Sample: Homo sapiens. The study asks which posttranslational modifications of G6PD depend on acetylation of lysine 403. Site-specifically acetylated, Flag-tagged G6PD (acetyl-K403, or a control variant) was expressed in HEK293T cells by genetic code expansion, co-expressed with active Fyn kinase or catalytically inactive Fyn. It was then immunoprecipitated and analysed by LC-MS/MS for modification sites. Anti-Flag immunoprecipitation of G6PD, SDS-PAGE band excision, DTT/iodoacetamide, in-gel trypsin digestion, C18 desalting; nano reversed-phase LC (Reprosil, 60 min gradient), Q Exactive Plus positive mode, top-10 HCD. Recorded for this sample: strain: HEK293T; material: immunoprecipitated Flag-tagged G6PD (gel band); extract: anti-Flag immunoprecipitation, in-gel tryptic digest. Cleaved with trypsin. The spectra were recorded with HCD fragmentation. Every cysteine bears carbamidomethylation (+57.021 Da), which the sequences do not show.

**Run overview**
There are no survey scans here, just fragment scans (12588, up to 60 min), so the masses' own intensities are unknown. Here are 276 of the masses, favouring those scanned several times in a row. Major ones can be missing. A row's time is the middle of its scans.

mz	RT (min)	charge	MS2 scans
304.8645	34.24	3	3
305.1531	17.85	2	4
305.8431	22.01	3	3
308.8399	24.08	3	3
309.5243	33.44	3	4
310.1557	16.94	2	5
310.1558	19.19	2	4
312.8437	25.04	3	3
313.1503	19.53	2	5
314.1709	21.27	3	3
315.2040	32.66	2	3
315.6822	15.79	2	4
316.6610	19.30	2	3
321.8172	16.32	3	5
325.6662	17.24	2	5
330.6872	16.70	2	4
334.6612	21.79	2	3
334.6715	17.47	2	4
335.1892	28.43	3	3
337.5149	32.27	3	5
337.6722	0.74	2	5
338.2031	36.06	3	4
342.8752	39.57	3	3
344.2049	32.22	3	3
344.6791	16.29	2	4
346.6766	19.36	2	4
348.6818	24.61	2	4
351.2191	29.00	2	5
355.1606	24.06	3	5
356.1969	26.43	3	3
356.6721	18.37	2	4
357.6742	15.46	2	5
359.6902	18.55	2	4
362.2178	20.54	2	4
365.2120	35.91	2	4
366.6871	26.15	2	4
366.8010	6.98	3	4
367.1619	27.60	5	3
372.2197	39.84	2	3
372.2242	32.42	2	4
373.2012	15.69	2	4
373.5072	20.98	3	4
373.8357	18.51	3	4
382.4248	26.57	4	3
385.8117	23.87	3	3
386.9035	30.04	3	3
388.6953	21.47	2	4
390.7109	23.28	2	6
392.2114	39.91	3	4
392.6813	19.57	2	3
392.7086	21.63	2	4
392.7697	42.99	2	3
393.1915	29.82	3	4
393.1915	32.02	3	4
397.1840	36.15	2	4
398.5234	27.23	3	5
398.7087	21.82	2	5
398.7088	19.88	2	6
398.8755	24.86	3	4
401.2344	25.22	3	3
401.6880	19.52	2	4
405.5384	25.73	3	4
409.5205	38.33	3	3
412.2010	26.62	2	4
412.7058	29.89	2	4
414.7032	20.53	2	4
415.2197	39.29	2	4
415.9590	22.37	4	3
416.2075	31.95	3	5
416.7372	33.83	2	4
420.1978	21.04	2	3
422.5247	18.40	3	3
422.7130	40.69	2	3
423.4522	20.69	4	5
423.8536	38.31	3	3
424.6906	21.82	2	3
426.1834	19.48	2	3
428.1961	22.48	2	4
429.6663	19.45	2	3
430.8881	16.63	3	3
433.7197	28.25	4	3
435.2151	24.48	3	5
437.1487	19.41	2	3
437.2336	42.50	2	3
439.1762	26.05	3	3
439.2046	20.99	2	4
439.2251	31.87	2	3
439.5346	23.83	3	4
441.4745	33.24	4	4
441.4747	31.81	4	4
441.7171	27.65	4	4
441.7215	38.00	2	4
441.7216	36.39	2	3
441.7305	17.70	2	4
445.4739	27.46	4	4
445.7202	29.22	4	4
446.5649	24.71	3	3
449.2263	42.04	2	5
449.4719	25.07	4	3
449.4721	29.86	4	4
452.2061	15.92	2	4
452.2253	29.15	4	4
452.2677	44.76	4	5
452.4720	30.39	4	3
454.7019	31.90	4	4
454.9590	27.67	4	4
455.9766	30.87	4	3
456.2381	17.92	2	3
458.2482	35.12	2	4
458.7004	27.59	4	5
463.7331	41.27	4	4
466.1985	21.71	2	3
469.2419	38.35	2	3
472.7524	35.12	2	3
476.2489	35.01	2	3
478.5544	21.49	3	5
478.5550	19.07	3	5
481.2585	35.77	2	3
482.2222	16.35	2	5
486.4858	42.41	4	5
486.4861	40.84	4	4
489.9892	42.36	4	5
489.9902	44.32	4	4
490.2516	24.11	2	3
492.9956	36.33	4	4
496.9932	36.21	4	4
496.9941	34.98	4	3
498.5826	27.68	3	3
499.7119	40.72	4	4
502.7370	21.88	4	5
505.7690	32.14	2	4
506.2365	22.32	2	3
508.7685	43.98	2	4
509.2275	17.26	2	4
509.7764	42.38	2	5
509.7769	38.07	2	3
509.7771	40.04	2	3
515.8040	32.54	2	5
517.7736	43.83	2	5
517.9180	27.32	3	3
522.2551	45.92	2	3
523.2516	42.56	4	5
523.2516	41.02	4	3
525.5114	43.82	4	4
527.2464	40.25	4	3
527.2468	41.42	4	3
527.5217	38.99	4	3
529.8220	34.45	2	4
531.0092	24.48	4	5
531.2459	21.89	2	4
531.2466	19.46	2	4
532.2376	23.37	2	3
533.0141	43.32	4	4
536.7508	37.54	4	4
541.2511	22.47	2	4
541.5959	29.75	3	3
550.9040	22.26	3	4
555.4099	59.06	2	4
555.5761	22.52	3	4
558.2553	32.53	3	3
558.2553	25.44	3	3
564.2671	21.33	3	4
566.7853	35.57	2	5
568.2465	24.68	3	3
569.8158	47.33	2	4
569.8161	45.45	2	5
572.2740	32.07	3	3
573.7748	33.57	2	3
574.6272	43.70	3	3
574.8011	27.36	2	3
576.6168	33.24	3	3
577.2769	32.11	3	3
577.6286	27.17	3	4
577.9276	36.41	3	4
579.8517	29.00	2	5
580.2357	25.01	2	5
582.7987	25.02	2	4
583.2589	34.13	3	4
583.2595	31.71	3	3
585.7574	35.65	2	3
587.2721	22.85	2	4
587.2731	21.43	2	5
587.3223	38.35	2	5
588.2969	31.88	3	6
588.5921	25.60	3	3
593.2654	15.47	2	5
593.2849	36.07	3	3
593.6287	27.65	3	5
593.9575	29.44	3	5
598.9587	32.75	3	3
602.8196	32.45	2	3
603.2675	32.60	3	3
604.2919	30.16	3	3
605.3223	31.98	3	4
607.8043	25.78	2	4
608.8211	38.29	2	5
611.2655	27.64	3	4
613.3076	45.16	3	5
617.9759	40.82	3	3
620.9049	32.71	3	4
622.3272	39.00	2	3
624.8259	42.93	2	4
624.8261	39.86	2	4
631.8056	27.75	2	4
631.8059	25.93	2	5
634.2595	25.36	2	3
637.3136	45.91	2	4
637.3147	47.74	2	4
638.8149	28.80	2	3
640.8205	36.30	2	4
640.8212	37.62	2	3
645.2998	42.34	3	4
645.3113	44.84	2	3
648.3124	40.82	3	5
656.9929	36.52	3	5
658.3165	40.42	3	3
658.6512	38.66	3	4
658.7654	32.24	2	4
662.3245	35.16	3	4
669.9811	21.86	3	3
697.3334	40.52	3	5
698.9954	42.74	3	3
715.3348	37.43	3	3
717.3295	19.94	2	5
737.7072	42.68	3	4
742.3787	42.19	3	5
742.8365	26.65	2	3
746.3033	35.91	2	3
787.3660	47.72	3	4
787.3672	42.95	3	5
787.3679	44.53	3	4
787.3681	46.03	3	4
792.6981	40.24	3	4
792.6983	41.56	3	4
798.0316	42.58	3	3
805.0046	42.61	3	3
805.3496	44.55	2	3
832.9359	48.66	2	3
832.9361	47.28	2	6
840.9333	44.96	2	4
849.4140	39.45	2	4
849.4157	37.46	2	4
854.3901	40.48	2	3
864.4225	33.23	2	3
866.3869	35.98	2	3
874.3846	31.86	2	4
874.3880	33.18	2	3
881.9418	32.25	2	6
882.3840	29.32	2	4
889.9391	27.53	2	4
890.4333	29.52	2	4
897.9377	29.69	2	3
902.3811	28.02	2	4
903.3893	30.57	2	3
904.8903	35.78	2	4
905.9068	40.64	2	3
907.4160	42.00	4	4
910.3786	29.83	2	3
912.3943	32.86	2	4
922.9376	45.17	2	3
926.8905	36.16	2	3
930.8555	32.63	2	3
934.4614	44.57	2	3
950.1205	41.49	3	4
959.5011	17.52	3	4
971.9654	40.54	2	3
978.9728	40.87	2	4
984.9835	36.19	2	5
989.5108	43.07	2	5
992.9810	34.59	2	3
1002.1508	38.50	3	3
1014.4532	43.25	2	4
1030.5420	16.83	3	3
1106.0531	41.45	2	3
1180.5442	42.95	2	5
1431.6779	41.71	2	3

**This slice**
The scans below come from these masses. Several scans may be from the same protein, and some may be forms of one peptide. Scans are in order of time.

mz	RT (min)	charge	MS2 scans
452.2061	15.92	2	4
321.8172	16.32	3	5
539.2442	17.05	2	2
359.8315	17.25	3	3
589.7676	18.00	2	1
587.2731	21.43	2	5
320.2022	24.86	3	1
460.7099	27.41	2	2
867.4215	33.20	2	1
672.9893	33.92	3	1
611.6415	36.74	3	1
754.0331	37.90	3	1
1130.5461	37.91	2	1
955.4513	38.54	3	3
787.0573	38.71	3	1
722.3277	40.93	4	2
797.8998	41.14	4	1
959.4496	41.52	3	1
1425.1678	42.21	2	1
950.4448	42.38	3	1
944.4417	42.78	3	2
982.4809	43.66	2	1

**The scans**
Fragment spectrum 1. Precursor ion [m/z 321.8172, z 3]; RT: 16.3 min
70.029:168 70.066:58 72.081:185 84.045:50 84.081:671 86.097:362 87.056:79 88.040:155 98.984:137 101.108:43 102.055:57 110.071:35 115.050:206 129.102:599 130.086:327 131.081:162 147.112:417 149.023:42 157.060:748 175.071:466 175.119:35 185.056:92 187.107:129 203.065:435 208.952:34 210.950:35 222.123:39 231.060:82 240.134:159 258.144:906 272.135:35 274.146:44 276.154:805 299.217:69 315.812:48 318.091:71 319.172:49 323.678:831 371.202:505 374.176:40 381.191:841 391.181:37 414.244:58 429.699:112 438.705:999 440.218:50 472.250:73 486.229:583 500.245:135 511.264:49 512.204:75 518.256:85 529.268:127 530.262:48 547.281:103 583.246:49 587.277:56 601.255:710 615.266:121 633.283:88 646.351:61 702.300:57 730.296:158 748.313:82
Call: SDDVRDEK (prob. 99%)
Protein: Glucose-6-phosphate 1-dehydrogenase (G6PD, P11413)
Marked peaks:
- 72.081: V immonium
- 84.045: E-H2O immonium
- 84.081: K-NH3 immonium
- 88.040: D immonium
- 101.108: K immonium
- 102.055: E immonium
- 129.102: y1-H2O
- 130.086: y1-NH3
- 147.112: y1
- 175.071: a2
- 185.056: b2-H2O
- 203.065: b2
- 231.060: DD internal
- 258.144: y2-H2O
- 272.135: RD internal
- 274.146: y4 2+
- 276.154: y2
- 315.812: precursor-H2O 3+
- 318.091: b3
- 323.678: y5 2+
- 371.202: DVR internal
- 381.191: y6 2+
- 391.181: y3
- 429.699: y7-H2O 2+
- 438.705: y7 2+
- 486.229: DDVR internal
- 500.245: VRDE internal
- 529.268: y4-H2O
- 547.281: y4
- 646.351: y5

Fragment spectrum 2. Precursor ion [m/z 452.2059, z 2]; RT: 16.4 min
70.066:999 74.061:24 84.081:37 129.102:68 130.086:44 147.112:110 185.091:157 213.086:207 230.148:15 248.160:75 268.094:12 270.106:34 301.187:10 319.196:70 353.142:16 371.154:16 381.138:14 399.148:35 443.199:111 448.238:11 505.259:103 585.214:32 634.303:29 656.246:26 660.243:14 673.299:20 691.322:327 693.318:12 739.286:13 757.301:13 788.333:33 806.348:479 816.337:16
Call: PDGEGEATK (prob. 99%)
Protein: Glucose-6-phosphate 1-dehydrogenase (G6PD, P11413)
Marked peaks:
- 70.066: P immonium
- 74.061: T immonium
- 84.081: K-NH3 immonium
- 129.102: y1-H2O
- 130.086: y1-NH3
- 147.112: y1
- 185.091: a2
- 213.086: b2
- 230.148: y2-H2O
- 248.160: y2
- 270.106: b3
- 301.187: y3-H2O
- 319.196: y3
- 371.154: a4
- 381.138: b4-H2O
- 399.148: b4
- 443.199: precursor-H2O 2+
- 448.238: y4
- 505.259: y5
- 585.214: b6
- 634.303: y6
- 656.246: b7
- 691.322: y7
- 739.286: b8-H2O
- 757.301: b8
- 788.333: y8-H2O
- 806.348: y8

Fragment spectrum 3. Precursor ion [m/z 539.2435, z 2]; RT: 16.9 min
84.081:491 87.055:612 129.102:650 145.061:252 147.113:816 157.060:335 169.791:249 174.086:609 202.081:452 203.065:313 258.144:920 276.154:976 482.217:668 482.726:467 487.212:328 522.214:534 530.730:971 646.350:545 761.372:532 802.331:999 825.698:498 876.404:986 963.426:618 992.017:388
Compared with scan 1, the neutral mass is about 114.04 Da heavier. Recurring here: scan 1's y1, y2 and y5.
Call: NSDDVRDEK (prob. 99%)
Protein: Glucose-6-phosphate 1-dehydrogenase (G6PD, P11413)
Marked peaks:
- 84.081: K-NH3 immonium
- 87.055: a1
- 129.102: y1-H2O
- 147.113: y1
- 174.086: a2
- 202.081: b2
- 203.065: SD internal
- 258.144: y2-H2O
- 276.154: y2
- 482.217: y8 2+
- 530.730: precursor-NH3 2+
- 646.350: y5
- 761.372: y6
- 802.331: b7
- 876.404: y7
- 963.426: y8

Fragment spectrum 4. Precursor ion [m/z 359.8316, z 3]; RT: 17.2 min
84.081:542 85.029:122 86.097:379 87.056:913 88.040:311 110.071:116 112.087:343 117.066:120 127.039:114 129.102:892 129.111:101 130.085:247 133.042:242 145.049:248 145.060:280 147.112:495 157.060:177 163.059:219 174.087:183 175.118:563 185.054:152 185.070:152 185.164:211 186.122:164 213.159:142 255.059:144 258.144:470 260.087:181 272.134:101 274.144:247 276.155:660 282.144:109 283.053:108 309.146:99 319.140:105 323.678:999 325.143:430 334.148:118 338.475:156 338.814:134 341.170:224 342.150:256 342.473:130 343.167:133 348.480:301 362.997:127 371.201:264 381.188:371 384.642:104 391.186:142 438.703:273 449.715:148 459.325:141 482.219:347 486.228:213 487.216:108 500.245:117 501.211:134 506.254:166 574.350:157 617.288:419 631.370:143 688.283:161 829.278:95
Same neutral mass as scan 3, at another charge and at about the same time. Shared peaks include scan 3's y1, y2 and y8 2+.
Call: NSDDVRDEK (prob. 99%)
Protein: Glucose-6-phosphate 1-dehydrogenase (G6PD, P11413)
Marked peaks:
- 84.081: K-NH3 immonium
- 87.056: a1
- 88.040: D immonium
- 112.087: R-NH3 immonium
- 129.102: y1-H2O
- 129.111: R immonium
- 130.085: y1-NH3
- 147.112: y1
- 174.087: a2
- 185.054: b2-NH3
- 258.144: y2-H2O
- 274.144: y4 2+
- 276.155: y2
- 323.678: y5 2+
- 371.201: DVR internal
- 381.188: y6 2+
- 391.186: y3
- 438.703: y7 2+
- 482.219: y8 2+
- 486.228: DDVR internal
- 500.245: VRDE internal

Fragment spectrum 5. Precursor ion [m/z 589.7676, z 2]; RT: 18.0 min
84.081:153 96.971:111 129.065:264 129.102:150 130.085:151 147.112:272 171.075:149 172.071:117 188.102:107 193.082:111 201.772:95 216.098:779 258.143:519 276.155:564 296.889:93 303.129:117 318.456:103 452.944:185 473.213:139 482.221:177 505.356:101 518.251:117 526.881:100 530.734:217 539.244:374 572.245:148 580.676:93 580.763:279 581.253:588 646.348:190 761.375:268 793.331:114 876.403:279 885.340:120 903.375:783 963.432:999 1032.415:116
Compared with scan 4, this peptide measures about 101.05 Da heavier. Recurring here: that scan's y1, y2 and y8 2+.
Call: TNSDDVRDEK (prob. 99%)
Protein: Glucose-6-phosphate 1-dehydrogenase (G6PD, P11413)
Marked peaks:
- 84.081: K-NH3 immonium
- 129.102: y1-H2O
- 130.085: y1-NH3
- 147.112: y1
- 188.102: a2
- 216.098: b2
- 258.143: y2-H2O
- 276.155: y2
- 303.129: b3
- 473.213: y8-H2O 2+
- 482.221: y8 2+
- 530.734: y9-NH3 2+
- 539.244: y9 2+
- 580.763: precursor-H2O 2+
- 581.253: precursor-NH3 2+
- 646.348: y5
- 761.375: y6
- 876.403: y7
- 903.375: b8
- 963.432: y8
- 1032.415: b9

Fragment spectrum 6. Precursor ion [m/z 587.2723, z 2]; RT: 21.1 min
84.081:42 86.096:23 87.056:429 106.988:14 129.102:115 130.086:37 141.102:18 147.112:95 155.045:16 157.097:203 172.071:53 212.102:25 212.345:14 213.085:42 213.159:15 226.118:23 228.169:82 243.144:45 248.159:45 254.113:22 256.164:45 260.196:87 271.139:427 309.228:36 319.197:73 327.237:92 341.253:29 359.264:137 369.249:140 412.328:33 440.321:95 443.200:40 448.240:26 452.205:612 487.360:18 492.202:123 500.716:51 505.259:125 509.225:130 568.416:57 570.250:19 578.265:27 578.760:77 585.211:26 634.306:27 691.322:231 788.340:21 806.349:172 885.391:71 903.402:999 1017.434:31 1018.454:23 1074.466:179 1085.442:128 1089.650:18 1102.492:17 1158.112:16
Against scan 2, the neutral mass is about 270.13 Da heavier. Recurring here: that scan's y1, y2, y3, y4, y5, y6, y7 and y8.
Call: VGNPDGEGEATK (prob. 99%)
Protein: Glucose-6-phosphate 1-dehydrogenase (G6PD, P11413)
Marked peaks:
- 84.081: K-NH3 immonium
- 87.056: N immonium
- 129.102: a2
- 130.086: y1-NH3
- 147.112: y1
- 157.097: b2
- 172.071: GN internal
- 212.102: NP internal
- 213.085: PD internal
- 243.144: a3
- 248.159: y2
- 254.113: b3-NH3
- 271.139: b3
- 319.197: y3
- 443.200: y9-H2O 2+
- 448.240: y4
- 452.205: y9 2+
- 500.716: y10-NH3 2+
- 505.259: y5
- 509.225: y10 2+
- 578.265: precursor-H2O 2+
- 578.760: precursor-NH3 2+
- 585.211: PDGEGE internal
- 634.306: y6
- 691.322: y7
- 788.340: y8-H2O
- 806.349: y8
- 885.391: y9-H2O
- 903.402: y9
- 1074.466: y11

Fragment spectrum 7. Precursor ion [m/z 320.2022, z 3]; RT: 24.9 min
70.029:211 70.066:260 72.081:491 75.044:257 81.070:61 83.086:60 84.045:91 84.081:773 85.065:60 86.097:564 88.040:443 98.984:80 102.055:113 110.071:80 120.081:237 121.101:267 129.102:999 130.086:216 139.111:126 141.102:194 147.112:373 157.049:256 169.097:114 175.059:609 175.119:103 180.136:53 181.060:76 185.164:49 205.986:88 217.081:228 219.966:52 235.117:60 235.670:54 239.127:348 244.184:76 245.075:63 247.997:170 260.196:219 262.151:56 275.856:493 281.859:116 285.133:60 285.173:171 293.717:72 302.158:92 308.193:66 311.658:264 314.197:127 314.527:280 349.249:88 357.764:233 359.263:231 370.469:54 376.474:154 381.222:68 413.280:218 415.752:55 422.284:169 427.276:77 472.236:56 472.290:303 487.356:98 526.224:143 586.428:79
Call: DEKVKVLK (prob. 99%)
Protein: Glucose-6-phosphate 1-dehydrogenase (G6PD, P11413)
Marked peaks:
- 72.081: V immonium
- 84.045: E-H2O immonium
- 84.081: K-NH3 immonium
- 86.097: L/I immonium
- 88.040: a1
- 102.055: E immonium
- 129.102: y1-H2O
- 130.086: y1-NH3
- 147.112: y1
- 180.136: y3 2+
- 217.081: a2
- 235.670: y4-NH3 2+
- 244.184: y4 2+
- 245.075: b2
- 260.196: y2
- 281.859: y7 3+
- 293.717: y5 2+
- 314.197: precursor-H2O 3+
- 314.527: precursor-NH3 3+
- 349.249: y6-NH3 2+
- 357.764: y6 2+
- 359.263: y3
- 413.280: y7-H2O 2+
- 422.284: y7 2+
- 472.236: b4
- 487.356: y4
- 586.428: y5

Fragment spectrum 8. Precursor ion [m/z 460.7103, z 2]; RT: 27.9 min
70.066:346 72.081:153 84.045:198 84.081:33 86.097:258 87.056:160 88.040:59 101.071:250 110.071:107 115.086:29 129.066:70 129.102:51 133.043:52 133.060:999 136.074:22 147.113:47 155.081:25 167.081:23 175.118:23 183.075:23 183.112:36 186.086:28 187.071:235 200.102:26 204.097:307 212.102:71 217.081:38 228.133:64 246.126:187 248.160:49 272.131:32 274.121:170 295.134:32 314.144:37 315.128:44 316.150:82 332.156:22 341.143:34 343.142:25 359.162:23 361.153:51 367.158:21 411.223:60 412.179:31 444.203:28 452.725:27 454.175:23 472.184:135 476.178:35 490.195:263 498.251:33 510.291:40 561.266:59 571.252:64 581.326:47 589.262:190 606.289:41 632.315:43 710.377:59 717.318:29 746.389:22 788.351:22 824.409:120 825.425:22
Call: CISEVQAN (prob. 99%)
Protein: Glucose-6-phosphate 1-dehydrogenase (G6PD, P11413)
Marked peaks:
- 72.081: V immonium
- 84.045: E-H2O immonium
- 86.097: L/I immonium
- 87.056: N immonium
- 101.071: Q immonium
- 133.043: a1
- 133.060: y1
- 186.086: y2-H2O
- 187.071: y2-NH3
- 200.102: QA internal
- 204.097: y2
- 217.081: SE internal
- 228.133: VQ internal
- 246.126: a2
- 274.121: b2
- 314.144: y3-H2O
- 315.128: y3-NH3
- 316.150: SEV internal
- 332.156: y3
- 343.142: b3-H2O
- 361.153: b3
- 472.184: b4-H2O
- 490.195: b4
- 561.266: a5
- 571.252: b5-H2O
- 589.262: b5
- 717.318: b6
- 788.351: b7

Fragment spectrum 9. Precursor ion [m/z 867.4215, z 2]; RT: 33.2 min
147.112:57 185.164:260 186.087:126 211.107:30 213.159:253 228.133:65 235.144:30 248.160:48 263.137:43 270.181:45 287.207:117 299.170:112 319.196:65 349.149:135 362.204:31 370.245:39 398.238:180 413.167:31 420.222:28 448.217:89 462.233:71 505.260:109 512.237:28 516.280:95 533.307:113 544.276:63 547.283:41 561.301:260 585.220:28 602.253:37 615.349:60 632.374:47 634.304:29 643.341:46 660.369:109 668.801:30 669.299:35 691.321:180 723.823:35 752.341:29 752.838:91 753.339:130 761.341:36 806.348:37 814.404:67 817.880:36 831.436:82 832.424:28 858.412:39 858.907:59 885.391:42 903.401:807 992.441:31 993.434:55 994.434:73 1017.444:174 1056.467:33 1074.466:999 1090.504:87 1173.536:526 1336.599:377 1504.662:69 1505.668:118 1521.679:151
Compared with scan 6, the neutral mass is about 560.30 Da heavier. Shared peaks include that scan's y2, y3, y5, y6, y7, y8, y9 and y11. Shifted by that mass: scan 6's b3 to 831.436 (b8 here).
Call: VLGQYVGNPDGEGEATK (prob. 99%)
Protein: Glucose-6-phosphate 1-dehydrogenase (G6PD, P11413)
Marked peaks:
- 147.112: y1
- 185.164: a2
- 186.087: GQ internal
- 213.159: b2
- 235.144: YV-CO internal
- 248.160: y2
- 263.137: YV internal
- 270.181: b3
- 299.170: LGQ internal
- 319.196: y3
- 349.149: GQY internal
- 370.245: a4
- 398.238: b4
- 448.217: GQYV internal
- 462.233: LGQY internal
- 505.260: y5
- 533.307: a5
- 544.276: b5-NH3
- 561.301: b5
- 632.374: a6
- 634.304: y6
- 643.341: b6-NH3
- 660.369: b6
- 668.801: y13 2+
- 669.299: y13 2+ iso1
- 691.321: y7
- 723.823: y14-H2O 2+
- 752.341: y15-H2O 2+
- 761.341: y15 2+
- 806.348: y8
- 814.404: b8-NH3
- 817.880: y16 2+
- 831.436: b8
- 858.412: precursor-H2O 2+
- 858.907: precursor-NH3 2+
- 885.391: y9-H2O
- 903.401: y9
- 1017.444: y10
- 1074.466: y11
- 1173.536: y12
- 1336.599: y13
- 1504.662: y15-NH3
- 1505.668: y15-NH3 iso1
- 1521.679: y15

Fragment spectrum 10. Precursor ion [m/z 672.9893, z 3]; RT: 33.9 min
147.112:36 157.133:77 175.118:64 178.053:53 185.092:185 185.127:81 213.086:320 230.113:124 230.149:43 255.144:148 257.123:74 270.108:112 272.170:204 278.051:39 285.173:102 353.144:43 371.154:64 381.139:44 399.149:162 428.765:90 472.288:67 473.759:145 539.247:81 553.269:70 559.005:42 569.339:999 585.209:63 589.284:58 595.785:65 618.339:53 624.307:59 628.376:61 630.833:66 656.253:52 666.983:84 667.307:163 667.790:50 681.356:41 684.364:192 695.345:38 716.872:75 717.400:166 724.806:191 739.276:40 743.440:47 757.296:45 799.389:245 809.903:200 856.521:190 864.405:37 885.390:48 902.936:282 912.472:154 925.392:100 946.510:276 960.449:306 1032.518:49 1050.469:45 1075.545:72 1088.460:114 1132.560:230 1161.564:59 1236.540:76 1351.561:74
Relative to scan 2, the neutral mass is about 1113.55 Da heavier. Recurring here: that scan's b2, b3, b4, b6, b7 and b8.
Call: PDGEGEATKGYLDDPTVPR (prob. 99%)
Protein: Glucose-6-phosphate 1-dehydrogenase (G6PD, P11413)
Marked peaks:
- 175.118: y1
- 185.092: a2
- 213.086: b2
- 230.149: TK internal
- 255.144: y2-NH3
- 270.108: b3
- 272.170: y2
- 285.173: y5 2+
- 371.154: a4
- 381.139: b4-H2O
- 399.149: b4
- 472.288: y4
- 569.339: y5
- 585.209: b6
- 630.833: y11 2+
- 656.253: b7
- 666.983: precursor-H2O 3+
- 681.356: y12 2+
- 684.364: y6
- 716.872: y13 2+
- 724.806: b14 2+
- 757.296: b8
- 799.389: y7
- 809.903: y15 2+
- 885.390: b9
- 902.936: y17 2+
- 912.472: y8
- 925.392: b10-NH3
- 960.449: y18 2+
- 1075.545: y9
- 1132.560: y10

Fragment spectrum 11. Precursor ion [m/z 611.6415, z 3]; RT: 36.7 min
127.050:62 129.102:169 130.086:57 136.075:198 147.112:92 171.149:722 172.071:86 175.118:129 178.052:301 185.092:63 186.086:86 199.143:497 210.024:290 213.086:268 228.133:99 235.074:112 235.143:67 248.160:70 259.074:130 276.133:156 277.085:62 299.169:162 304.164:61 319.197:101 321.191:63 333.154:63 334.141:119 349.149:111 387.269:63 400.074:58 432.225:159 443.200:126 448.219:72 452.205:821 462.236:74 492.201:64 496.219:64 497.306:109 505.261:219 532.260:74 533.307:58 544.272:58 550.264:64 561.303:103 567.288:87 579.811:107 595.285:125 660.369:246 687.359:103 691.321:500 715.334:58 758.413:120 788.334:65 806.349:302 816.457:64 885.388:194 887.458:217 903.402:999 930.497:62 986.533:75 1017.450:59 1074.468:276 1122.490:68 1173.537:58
Relative to scan 9, this peptide measures about 99.07 Da heavier. The peaks in common include that scan's y3, y5, y7, y8, y9, y10, y11 and y12. Shifted by that mass: that scan's b4 to 497.306 (b5 here), b5 to 660.369 (b6 here), b8 to 930.497 (b9 here).
Call: VVLGQYVGNPDGEGEATK (prob. 99%)
Protein: Glucose-6-phosphate 1-dehydrogenase (G6PD, P11413)
Marked peaks:
- 129.102: y1-H2O
- 130.086: y1-NH3
- 136.075: Y immonium
- 147.112: y1
- 171.149: a2
- 172.071: GN internal
- 185.092: PD-CO internal
- 186.086: GQ internal
- 199.143: b2
- 213.086: PD internal
- 248.160: y2
- 299.169: LGQ internal
- 319.197: y3
- 349.149: GQY internal
- 443.200: y9-H2O 2+
- 448.219: GQYV internal
- 452.205: y9 2+
- 462.236: LGQY internal
- 497.306: b5
- 505.261: y5
- 660.369: b6
- 691.321: y7
- 788.334: y8-H2O
- 806.349: y8
- 816.457: b8
- 885.388: y9-H2O
- 903.402: y9
- 930.497: b9
- 1017.450: y10
- 1074.468: y11
- 1173.537: y12

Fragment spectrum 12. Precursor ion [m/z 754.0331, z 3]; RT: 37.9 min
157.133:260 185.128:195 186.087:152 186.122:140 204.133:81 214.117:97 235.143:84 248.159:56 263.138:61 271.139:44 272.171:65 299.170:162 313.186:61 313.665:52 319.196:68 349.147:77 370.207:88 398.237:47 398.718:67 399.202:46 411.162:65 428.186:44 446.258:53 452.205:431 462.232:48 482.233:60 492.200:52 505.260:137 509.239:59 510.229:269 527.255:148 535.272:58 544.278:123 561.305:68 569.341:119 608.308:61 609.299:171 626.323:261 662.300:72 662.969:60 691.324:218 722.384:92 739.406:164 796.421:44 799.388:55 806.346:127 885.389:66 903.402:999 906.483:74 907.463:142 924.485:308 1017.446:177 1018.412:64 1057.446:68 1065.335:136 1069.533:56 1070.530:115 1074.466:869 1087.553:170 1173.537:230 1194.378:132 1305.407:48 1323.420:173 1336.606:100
Compared with scan 11, this peptide measures about 427.17 Da heavier. Recurring here: scan 11's y5, y7, y8, y9, y9 2+, y10, y11 and y12. Shifted by that mass: scan 11's b2 to 626.323 (b6 here), b5 to 924.485 (b9 here), b6 to 1087.553 (b10 here).
Call: QANNVVLGQYVGNPDGEGEATK (prob. 99%)
Protein: Glucose-6-phosphate 1-dehydrogenase (G6PD, P11413)
Marked peaks:
- 186.087: AN internal
- 186.122: NV-CO internal
- 214.117: NV internal
- 235.143: YV-CO internal
- 248.159: y2
- 263.138: YV internal
- 271.139: VGN internal
- 299.170: LGQ internal
- 313.186: NVV internal
- 319.196: y3
- 349.147: GQY internal
- 398.237: VLGQ internal
- 411.162: b4-NH3
- 428.186: b4
- 452.205: y9 2+
- 462.232: LGQY internal
- 505.260: y5
- 509.239: b5-H2O
- 510.229: b5-NH3
- 527.255: b5
- 608.308: b6-H2O
- 609.299: b6-NH3
- 626.323: b6
- 691.324: y7
- 722.384: b7-NH3
- 739.406: b7
- 796.421: b8
- 806.346: y8
- 885.389: y9-H2O
- 903.402: y9
- 906.483: b9-H2O
- 907.463: b9-NH3
- 924.485: b9
- 1017.446: y10
- 1057.446: y11-NH3
- 1069.533: b10-H2O
- 1070.530: b10-NH3
- 1074.466: y11
- 1087.553: b10
- 1173.537: y12
- 1336.606: y13

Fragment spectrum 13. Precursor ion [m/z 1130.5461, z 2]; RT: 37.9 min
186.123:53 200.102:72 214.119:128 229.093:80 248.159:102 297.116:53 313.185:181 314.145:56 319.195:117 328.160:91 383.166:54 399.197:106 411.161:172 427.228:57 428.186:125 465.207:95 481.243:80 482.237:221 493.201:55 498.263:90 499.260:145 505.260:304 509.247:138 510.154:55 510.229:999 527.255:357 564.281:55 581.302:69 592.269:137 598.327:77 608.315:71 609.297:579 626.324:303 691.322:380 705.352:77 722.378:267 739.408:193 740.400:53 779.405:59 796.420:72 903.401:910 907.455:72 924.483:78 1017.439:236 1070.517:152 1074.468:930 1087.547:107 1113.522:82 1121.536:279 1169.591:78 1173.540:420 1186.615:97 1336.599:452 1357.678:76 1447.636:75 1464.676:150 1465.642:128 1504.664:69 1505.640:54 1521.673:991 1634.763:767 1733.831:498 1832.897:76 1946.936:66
Same neutral mass as scan 12, in a different charge state and at about the same time. The peaks in common include scan 12's y3, y5, y7, y9, y10, y11, y12 and y13.
Call: QANNVVLGQYVGNPDGEGEATK (prob. 99%)
Protein: Glucose-6-phosphate 1-dehydrogenase (G6PD, P11413)
Marked peaks:
- 186.123: NV-CO internal
- 200.102: b2
- 214.119: NV internal
- 229.093: NN internal
- 248.159: y2
- 297.116: b3-NH3
- 313.185: NVV internal
- 314.145: b3
- 319.195: y3
- 328.160: NNV internal
- 399.197: ANNV internal
- 411.161: b4-NH3
- 427.228: NNVV internal
- 428.186: b4
- 499.260: a5
- 505.260: y5
- 509.247: b5-H2O
- 510.229: b5-NH3
- 527.255: b5
- 598.327: a6
- 608.315: b6-H2O
- 609.297: b6-NH3
- 626.324: b6
- 691.322: y7
- 722.378: b7-NH3
- 739.408: b7
- 779.405: b8-NH3
- 796.420: b8
- 903.401: y9
- 907.455: b9-NH3
- 924.483: b9
- 1017.439: y10
- 1070.517: b10-NH3
- 1074.468: y11
- 1087.547: b10
- 1121.536: precursor-H2O 2+
- 1169.591: b11-NH3
- 1173.540: y12
- 1186.615: b11
- 1336.599: y13
- 1357.678: b13
- 1447.636: y14-NH3
- 1504.664: y15-NH3
- 1521.673: y15
- 1634.763: y16
- 1733.831: y17
- 1832.897: y18
- 1946.936: y19

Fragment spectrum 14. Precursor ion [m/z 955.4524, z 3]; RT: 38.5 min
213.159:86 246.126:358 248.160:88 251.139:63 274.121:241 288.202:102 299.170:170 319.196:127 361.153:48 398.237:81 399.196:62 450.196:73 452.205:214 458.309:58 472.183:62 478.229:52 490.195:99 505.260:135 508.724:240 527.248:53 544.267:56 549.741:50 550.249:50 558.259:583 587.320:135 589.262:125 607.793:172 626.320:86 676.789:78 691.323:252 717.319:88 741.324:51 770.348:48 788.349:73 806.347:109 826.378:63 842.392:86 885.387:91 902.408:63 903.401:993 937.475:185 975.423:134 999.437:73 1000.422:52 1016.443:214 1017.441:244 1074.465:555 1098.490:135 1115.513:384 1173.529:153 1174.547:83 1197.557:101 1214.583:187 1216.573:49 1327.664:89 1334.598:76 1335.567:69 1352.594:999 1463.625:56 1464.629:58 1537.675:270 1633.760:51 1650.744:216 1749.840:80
Call: unidentified

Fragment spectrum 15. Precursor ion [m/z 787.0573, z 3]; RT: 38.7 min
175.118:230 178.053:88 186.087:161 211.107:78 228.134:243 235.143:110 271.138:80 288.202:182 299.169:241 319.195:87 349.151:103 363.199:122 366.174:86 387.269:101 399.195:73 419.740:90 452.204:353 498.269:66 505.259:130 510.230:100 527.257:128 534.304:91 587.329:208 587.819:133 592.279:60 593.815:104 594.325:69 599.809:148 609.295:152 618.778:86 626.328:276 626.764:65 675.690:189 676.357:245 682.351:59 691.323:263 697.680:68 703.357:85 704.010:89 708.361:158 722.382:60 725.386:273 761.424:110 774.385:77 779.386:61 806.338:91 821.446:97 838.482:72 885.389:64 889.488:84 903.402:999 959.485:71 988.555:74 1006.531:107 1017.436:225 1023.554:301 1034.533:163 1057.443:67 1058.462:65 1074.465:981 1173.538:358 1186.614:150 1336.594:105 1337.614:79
Against scan 13, this peptide measures about 99.07 Da heavier. Recurring here: scan 13's y3, y5, y7, y9, y10, y11, y12 and y13. Moved by the same mass: that scan's b2 to 299.169 (b3 here), b4 to 527.257 (b5 here), b5 to 626.328 (b6 here), b6 to 725.386 (b7 here), b7 to 838.482 (b8 here).
Call: VQANNVVLGQYVGNPDGEGEATK (prob. 99%)
Protein: Glucose-6-phosphate 1-dehydrogenase (G6PD, P11413)
Marked peaks:
- 186.087: AN internal
- 211.107: b2-NH3
- 228.134: b2
- 271.138: VGN internal
- 299.169: b3
- 319.195: y3
- 349.151: GQY internal
- 399.195: ANNV internal
- 452.204: y9 2+
- 505.259: y5
- 510.230: b5-NH3
- 527.257: b5
- 609.295: b6-NH3
- 626.328: b6
- 691.323: y7
- 708.361: b7-NH3
- 725.386: b7
- 806.338: y8
- 821.446: b8-NH3
- 838.482: b8
- 885.389: y9-H2O
- 903.402: y9
- 1006.531: b10-NH3
- 1017.436: y10
- 1023.554: b10
- 1057.443: y11-NH3
- 1074.465: y11
- 1173.538: y12
- 1186.614: b11
- 1336.594: y13

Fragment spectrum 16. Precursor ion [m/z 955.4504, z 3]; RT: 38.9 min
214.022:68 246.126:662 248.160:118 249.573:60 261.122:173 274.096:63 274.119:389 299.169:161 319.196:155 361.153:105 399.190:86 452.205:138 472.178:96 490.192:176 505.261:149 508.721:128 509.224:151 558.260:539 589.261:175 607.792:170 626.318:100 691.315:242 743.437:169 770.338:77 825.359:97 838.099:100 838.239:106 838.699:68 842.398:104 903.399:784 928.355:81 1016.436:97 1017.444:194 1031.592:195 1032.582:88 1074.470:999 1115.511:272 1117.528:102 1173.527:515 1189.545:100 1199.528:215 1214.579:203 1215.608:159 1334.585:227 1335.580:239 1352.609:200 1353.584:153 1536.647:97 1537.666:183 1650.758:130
Call: unidentified

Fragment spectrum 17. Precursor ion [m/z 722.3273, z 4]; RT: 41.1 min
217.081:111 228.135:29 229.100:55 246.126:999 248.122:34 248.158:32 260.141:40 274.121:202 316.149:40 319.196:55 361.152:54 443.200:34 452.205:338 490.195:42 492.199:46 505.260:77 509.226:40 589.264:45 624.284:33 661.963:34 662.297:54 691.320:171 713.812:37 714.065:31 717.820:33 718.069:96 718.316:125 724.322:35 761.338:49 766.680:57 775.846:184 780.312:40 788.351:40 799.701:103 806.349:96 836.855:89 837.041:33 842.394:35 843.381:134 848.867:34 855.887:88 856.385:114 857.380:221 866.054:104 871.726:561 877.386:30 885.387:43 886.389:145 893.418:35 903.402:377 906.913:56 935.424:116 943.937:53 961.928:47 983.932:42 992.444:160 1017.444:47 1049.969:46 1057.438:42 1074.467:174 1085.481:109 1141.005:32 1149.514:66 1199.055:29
Call: no reliable match

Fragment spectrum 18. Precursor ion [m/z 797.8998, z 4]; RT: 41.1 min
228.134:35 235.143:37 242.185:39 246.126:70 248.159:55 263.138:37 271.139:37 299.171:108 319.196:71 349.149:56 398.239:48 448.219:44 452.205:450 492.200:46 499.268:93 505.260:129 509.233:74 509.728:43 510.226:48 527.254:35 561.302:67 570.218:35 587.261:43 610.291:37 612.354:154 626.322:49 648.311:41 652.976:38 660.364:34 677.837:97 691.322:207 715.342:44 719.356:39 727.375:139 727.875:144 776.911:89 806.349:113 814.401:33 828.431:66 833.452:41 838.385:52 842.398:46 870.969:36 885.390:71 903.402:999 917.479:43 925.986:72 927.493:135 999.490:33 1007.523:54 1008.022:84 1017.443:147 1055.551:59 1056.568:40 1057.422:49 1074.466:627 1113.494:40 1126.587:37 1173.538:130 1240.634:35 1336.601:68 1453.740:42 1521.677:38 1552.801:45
Compared with scan 15, the neutral mass is about 829.42 Da heavier. Recurring here: scan 15's y7, y8, y9, y9 2+, y10, y11, y12 and y13.
Call: VLKCISEVQANNVVLGQYVGNPDGEGEATK (prob. 90%)
Protein: Glucose-6-phosphate 1-dehydrogenase (G6PD, P11413)
Marked peaks:
- 228.134: VQ internal
- 235.143: YV-CO internal
- 242.185: LK internal
- 248.159: y2
- 263.138: YV internal
- 271.139: VGN internal
- 299.171: b5-NH3 2+
- 319.196: y3
- 349.149: GQY internal
- 398.239: VLGQ internal
- 448.219: GQYV internal
- 452.205: y9 2+
- 505.260: y5
- 691.322: y7
- 806.349: y8
- 885.390: y9-H2O
- 903.402: y9
- 1017.443: y10
- 1074.466: y11
- 1173.538: y12
- 1240.634: b23-H2O 2+
- 1336.601: y13
- 1521.677: y15

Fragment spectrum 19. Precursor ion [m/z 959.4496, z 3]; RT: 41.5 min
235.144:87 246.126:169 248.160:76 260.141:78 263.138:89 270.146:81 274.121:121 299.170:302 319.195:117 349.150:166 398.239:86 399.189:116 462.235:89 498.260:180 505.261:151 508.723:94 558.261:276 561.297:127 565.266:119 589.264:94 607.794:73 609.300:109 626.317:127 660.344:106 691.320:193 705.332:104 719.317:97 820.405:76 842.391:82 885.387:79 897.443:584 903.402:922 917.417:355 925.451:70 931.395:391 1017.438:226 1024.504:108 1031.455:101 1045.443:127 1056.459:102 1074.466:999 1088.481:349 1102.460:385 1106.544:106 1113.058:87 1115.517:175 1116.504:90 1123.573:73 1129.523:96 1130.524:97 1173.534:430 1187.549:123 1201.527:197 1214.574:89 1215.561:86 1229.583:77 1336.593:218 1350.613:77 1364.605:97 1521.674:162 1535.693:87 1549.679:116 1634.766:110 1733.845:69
Call: no reliable match

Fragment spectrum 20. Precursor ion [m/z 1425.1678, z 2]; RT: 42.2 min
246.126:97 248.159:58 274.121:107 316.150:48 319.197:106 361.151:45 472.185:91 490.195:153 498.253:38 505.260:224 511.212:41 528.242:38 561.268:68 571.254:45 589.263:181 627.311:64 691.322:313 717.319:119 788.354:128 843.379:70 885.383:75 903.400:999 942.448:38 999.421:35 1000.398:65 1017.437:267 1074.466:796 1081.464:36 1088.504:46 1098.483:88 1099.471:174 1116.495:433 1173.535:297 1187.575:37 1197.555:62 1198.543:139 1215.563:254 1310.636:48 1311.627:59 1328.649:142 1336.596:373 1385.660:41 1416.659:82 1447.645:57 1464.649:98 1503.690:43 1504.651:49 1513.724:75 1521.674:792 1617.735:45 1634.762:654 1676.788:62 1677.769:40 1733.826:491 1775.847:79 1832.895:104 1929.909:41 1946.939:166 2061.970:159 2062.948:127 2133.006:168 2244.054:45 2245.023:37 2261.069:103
Relative to scan 18, the neutral mass is about 339.25 Da lighter. Shared peaks include that scan's y2, y3, y5, y7, y11, y12, y13 and y15.
Call: CISEVQAN[Deamidated]NVVLGQYVGNPDGEGEATK (prob. 95%)
Protein: Glucose-6-phosphate 1-dehydrogenase (G6PD, P11413)
Marked peaks:
- 246.126: a2
- 248.159: y2
- 274.121: b2
- 316.150: SEV internal
- 319.197: y3
- 361.151: b3
- 472.185: b4-H2O
- 490.195: b4
- 505.260: y5
- 561.268: a5
- 571.254: b5-H2O
- 589.263: b5
- 691.322: y7
- 717.319: b6
- 788.354: b7
- 885.383: b8-H2O
- 999.421: b9-H2O
- 1000.398: b9-NH3
- 1017.437: b9
- 1074.466: y11
- 1088.504: a10
- 1098.483: b10-H2O
- 1099.471: b10-NH3
- 1116.495: b10
- 1173.535: y12
- 1187.575: a11
- 1197.555: b11-H2O
- 1198.543: b11-NH3
- 1215.563: b11
- 1310.636: b12-H2O
- 1311.627: b12-NH3
- 1328.649: b12
- 1336.596: y13
- 1385.660: b13
- 1416.659: precursor-NH3 2+
- 1464.649: y14
- 1504.651: y15-NH3
- 1513.724: b14
- 1521.674: y15
- 1617.735: y16-NH3
- 1634.762: y16
- 1676.788: b15
- 1733.826: y17
- 1775.847: b16
- 1832.895: b17
- 1929.909: b18-NH3
- 1946.939: b18
- 2061.970: y20
- 2133.006: y21
- 2244.054: y22-NH3
- 2261.069: y22

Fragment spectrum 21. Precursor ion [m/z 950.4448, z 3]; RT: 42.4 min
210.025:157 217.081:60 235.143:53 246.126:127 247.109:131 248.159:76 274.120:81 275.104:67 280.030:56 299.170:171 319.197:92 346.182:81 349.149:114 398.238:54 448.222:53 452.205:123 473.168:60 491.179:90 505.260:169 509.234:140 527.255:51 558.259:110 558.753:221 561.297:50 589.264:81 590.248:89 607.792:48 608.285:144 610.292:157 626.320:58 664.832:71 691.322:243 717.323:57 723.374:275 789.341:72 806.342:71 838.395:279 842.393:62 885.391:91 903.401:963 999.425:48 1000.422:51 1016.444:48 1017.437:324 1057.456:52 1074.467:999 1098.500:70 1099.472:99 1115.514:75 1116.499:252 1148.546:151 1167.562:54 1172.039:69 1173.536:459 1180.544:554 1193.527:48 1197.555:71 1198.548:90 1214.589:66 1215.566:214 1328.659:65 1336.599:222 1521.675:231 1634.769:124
Call: CISEVQAN[Deamidated]NVVLGQYVGNPDGEGEATK (prob. 25%); or CISEVQANN[Deamidated]VVLGQYVGNPDGEGEATK (prob. 10%); or CISEVQ[Deamidated]ANNVVLGQYVGNPDGEGEATK (prob. 10%); or another sequence or form (prob. 55%)
Localization is not certain.
Protein: Glucose-6-phosphate 1-dehydrogenase (G6PD, P11413), if the peptide is right
Marked peaks, assuming the first:
- 217.081: SE internal
- 246.126: a2
- 248.159: y2
- 274.120: b2
- 299.170: VQA internal
- 319.197: y3
- 349.149: GQY internal
- 398.238: VLGQ internal
- 452.205: y9 2+
- 505.260: y5
- 509.234: y10 2+
- 589.264: b5
- 691.322: y7
- 717.323: b6
- 806.342: y8
- 999.425: b9-H2O
- 1000.422: b9-H2O iso1
- 1017.437: b9
- 1074.467: y11
- 1098.500: b10-H2O
- 1099.472: b10-NH3
- 1116.499: b10
- 1172.039: y23-NH3 2+
- 1173.536: y12
- 1197.555: b11-H2O
- 1198.548: b11-NH3
- 1215.566: b11
- 1328.659: b12
- 1336.599: y13
- 1521.675: y15
- 1634.769: y16

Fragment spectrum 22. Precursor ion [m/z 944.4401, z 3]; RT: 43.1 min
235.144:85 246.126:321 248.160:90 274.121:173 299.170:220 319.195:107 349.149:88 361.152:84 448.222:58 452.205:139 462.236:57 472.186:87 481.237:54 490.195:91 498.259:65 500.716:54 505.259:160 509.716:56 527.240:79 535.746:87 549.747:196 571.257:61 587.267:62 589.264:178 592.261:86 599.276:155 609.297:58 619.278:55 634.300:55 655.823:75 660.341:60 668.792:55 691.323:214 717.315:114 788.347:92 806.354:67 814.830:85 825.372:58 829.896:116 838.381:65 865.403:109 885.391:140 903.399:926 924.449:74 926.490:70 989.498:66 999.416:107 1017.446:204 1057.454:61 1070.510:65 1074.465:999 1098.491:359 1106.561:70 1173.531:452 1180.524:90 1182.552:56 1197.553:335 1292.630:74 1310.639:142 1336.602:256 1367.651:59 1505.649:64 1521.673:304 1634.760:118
Call: CISEVQANN[Ammonia-loss]VVLGQYVGNPDGEGEATK (prob. 35%); or CISEVQAN[Ammonia-loss]NVVLGQYVGNPDGEGEATK (prob. 35%); or another sequence or form (prob. 30%)
Localization is not certain.
Protein: Glucose-6-phosphate 1-dehydrogenase (G6PD, P11413), if the peptide is right
Marked peaks, assuming the first:
- 246.126: a2
- 248.160: y2
- 274.121: b2
- 299.170: VQA internal
- 319.195: y3
- 349.149: GQY internal
- 361.152: b3
- 452.205: y9 2+
- 462.236: LGQY internal
- 472.186: b4-H2O
- 490.195: b4
- 500.716: y10-NH3 2+
- 505.259: y5
- 571.257: b5-H2O
- 587.267: y12 2+
- 589.264: b5
- 634.300: y6
- 668.792: y13 2+
- 691.323: y7
- 717.315: b6
- 788.347: b7
- 806.354: y8
- 903.399: y9
- 999.416: b9
- 1017.446: y10
- 1057.454: y11-NH3
- 1074.465: y11
- 1098.491: b10
- 1173.531: y12
- 1180.524: b11-NH3
- 1197.553: b11
- 1292.630: b12-H2O
- 1310.639: b12
- 1336.602: y13
- 1367.651: b13
- 1521.673: y15
- 1634.760: y16

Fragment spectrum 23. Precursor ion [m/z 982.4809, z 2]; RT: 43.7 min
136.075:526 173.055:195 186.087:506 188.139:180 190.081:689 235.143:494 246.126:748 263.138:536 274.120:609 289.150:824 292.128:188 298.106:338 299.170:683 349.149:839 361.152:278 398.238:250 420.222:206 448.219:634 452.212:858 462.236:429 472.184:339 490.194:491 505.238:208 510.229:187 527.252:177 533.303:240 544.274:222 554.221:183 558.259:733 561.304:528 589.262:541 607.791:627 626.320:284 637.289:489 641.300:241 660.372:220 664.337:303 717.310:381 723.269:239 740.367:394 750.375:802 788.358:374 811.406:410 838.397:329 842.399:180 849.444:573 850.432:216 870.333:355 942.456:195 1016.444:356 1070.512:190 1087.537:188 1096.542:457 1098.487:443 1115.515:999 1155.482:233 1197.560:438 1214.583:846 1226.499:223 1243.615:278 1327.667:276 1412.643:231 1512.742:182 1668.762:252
Relative to scan 8, the neutral mass is about 1043.54 Da heavier. The peaks in common include that scan's b2, b3, b4, b5 and b7.
Call: CISEVQANNVVLGQYVGN (prob. 99%)
Protein: Glucose-6-phosphate 1-dehydrogenase (G6PD, P11413)
Marked peaks:
- 136.075: Y immonium
- 173.055: y2-NH3
- 186.087: AN internal
- 190.081: y2
- 235.143: YV-CO internal
- 246.126: a2
- 263.138: YV internal
- 274.120: b2
- 289.150: y3
- 292.128: QY internal
- 299.170: VQA internal
- 349.149: GQY internal
- 361.152: b3
- 398.238: VLGQ internal
- 448.219: GQYV internal
- 452.212: y4
- 462.236: LGQY internal
- 472.184: b4-H2O
- 490.194: b4
- 589.262: b5
- 637.289: y6
- 750.375: y7
- 788.358: b7
- 849.444: y8
- 1016.444: b9
- 1098.487: b10-NH3
- 1115.515: b10
- 1197.560: b11-NH3
- 1214.583: b11
- 1327.667: b12
- 1512.742: b14

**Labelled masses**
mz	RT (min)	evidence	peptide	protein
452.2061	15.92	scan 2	PDGEGEATK	G6PD
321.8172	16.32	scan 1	SDDVRDEK	G6PD
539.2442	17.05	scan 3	NSDDVRDEK	G6PD
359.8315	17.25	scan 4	NSDDVRDEK	G6PD
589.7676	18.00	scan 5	TNSDDVRDEK	G6PD
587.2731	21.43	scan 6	VGNPDGEGEATK	G6PD
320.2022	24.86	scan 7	DEKVKVLK	G6PD
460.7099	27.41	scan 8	CISEVQAN	G6PD
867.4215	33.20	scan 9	VLGQYVGNPDGEGEATK	G6PD
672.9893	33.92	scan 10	PDGEGEATKGYLDDPTVPR	G6PD
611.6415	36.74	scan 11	VVLGQYVGNPDGEGEATK	G6PD
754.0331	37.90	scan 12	QANNVVLGQYVGNPDGEGEATK	G6PD
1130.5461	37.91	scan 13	QANNVVLGQYVGNPDGEGEATK	G6PD
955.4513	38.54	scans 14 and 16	unknown	-
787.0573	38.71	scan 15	VQANNVVLGQYVGNPDGEGEATK	G6PD
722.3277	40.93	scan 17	unknown	-
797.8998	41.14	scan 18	VLKCISEVQANNVVLGQYVGNPDGEGEATK	G6PD
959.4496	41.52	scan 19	unknown	-
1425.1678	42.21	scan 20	CISEVQAN[Deamidated]NVVLGQYVGNPDGEGEATK	G6PD
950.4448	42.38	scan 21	CISEVQAN[Deamidated]NVVLGQYVGNPDGEGEATK (only a guess)	G6PD, if the peptide is right
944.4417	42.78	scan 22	CISEVQANN[Ammonia-loss]VVLGQYVGNPDGEGEATK (only a guess)	G6PD, if the peptide is right
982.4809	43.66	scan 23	CISEVQANNVVLGQYVGN	G6PD

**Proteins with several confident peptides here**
- Scans 1, 2, 3, 4, 5, 6, 7, 8, 9, 10, 11, 12, 13, 15, 18, 20 and 23: 15 peptides of Glucose-6-phosphate 1-dehydrogenase (G6PD, P11413). These scans cover residues 279-330 of its 515 residues. Scans 21 and 22 may belong here too.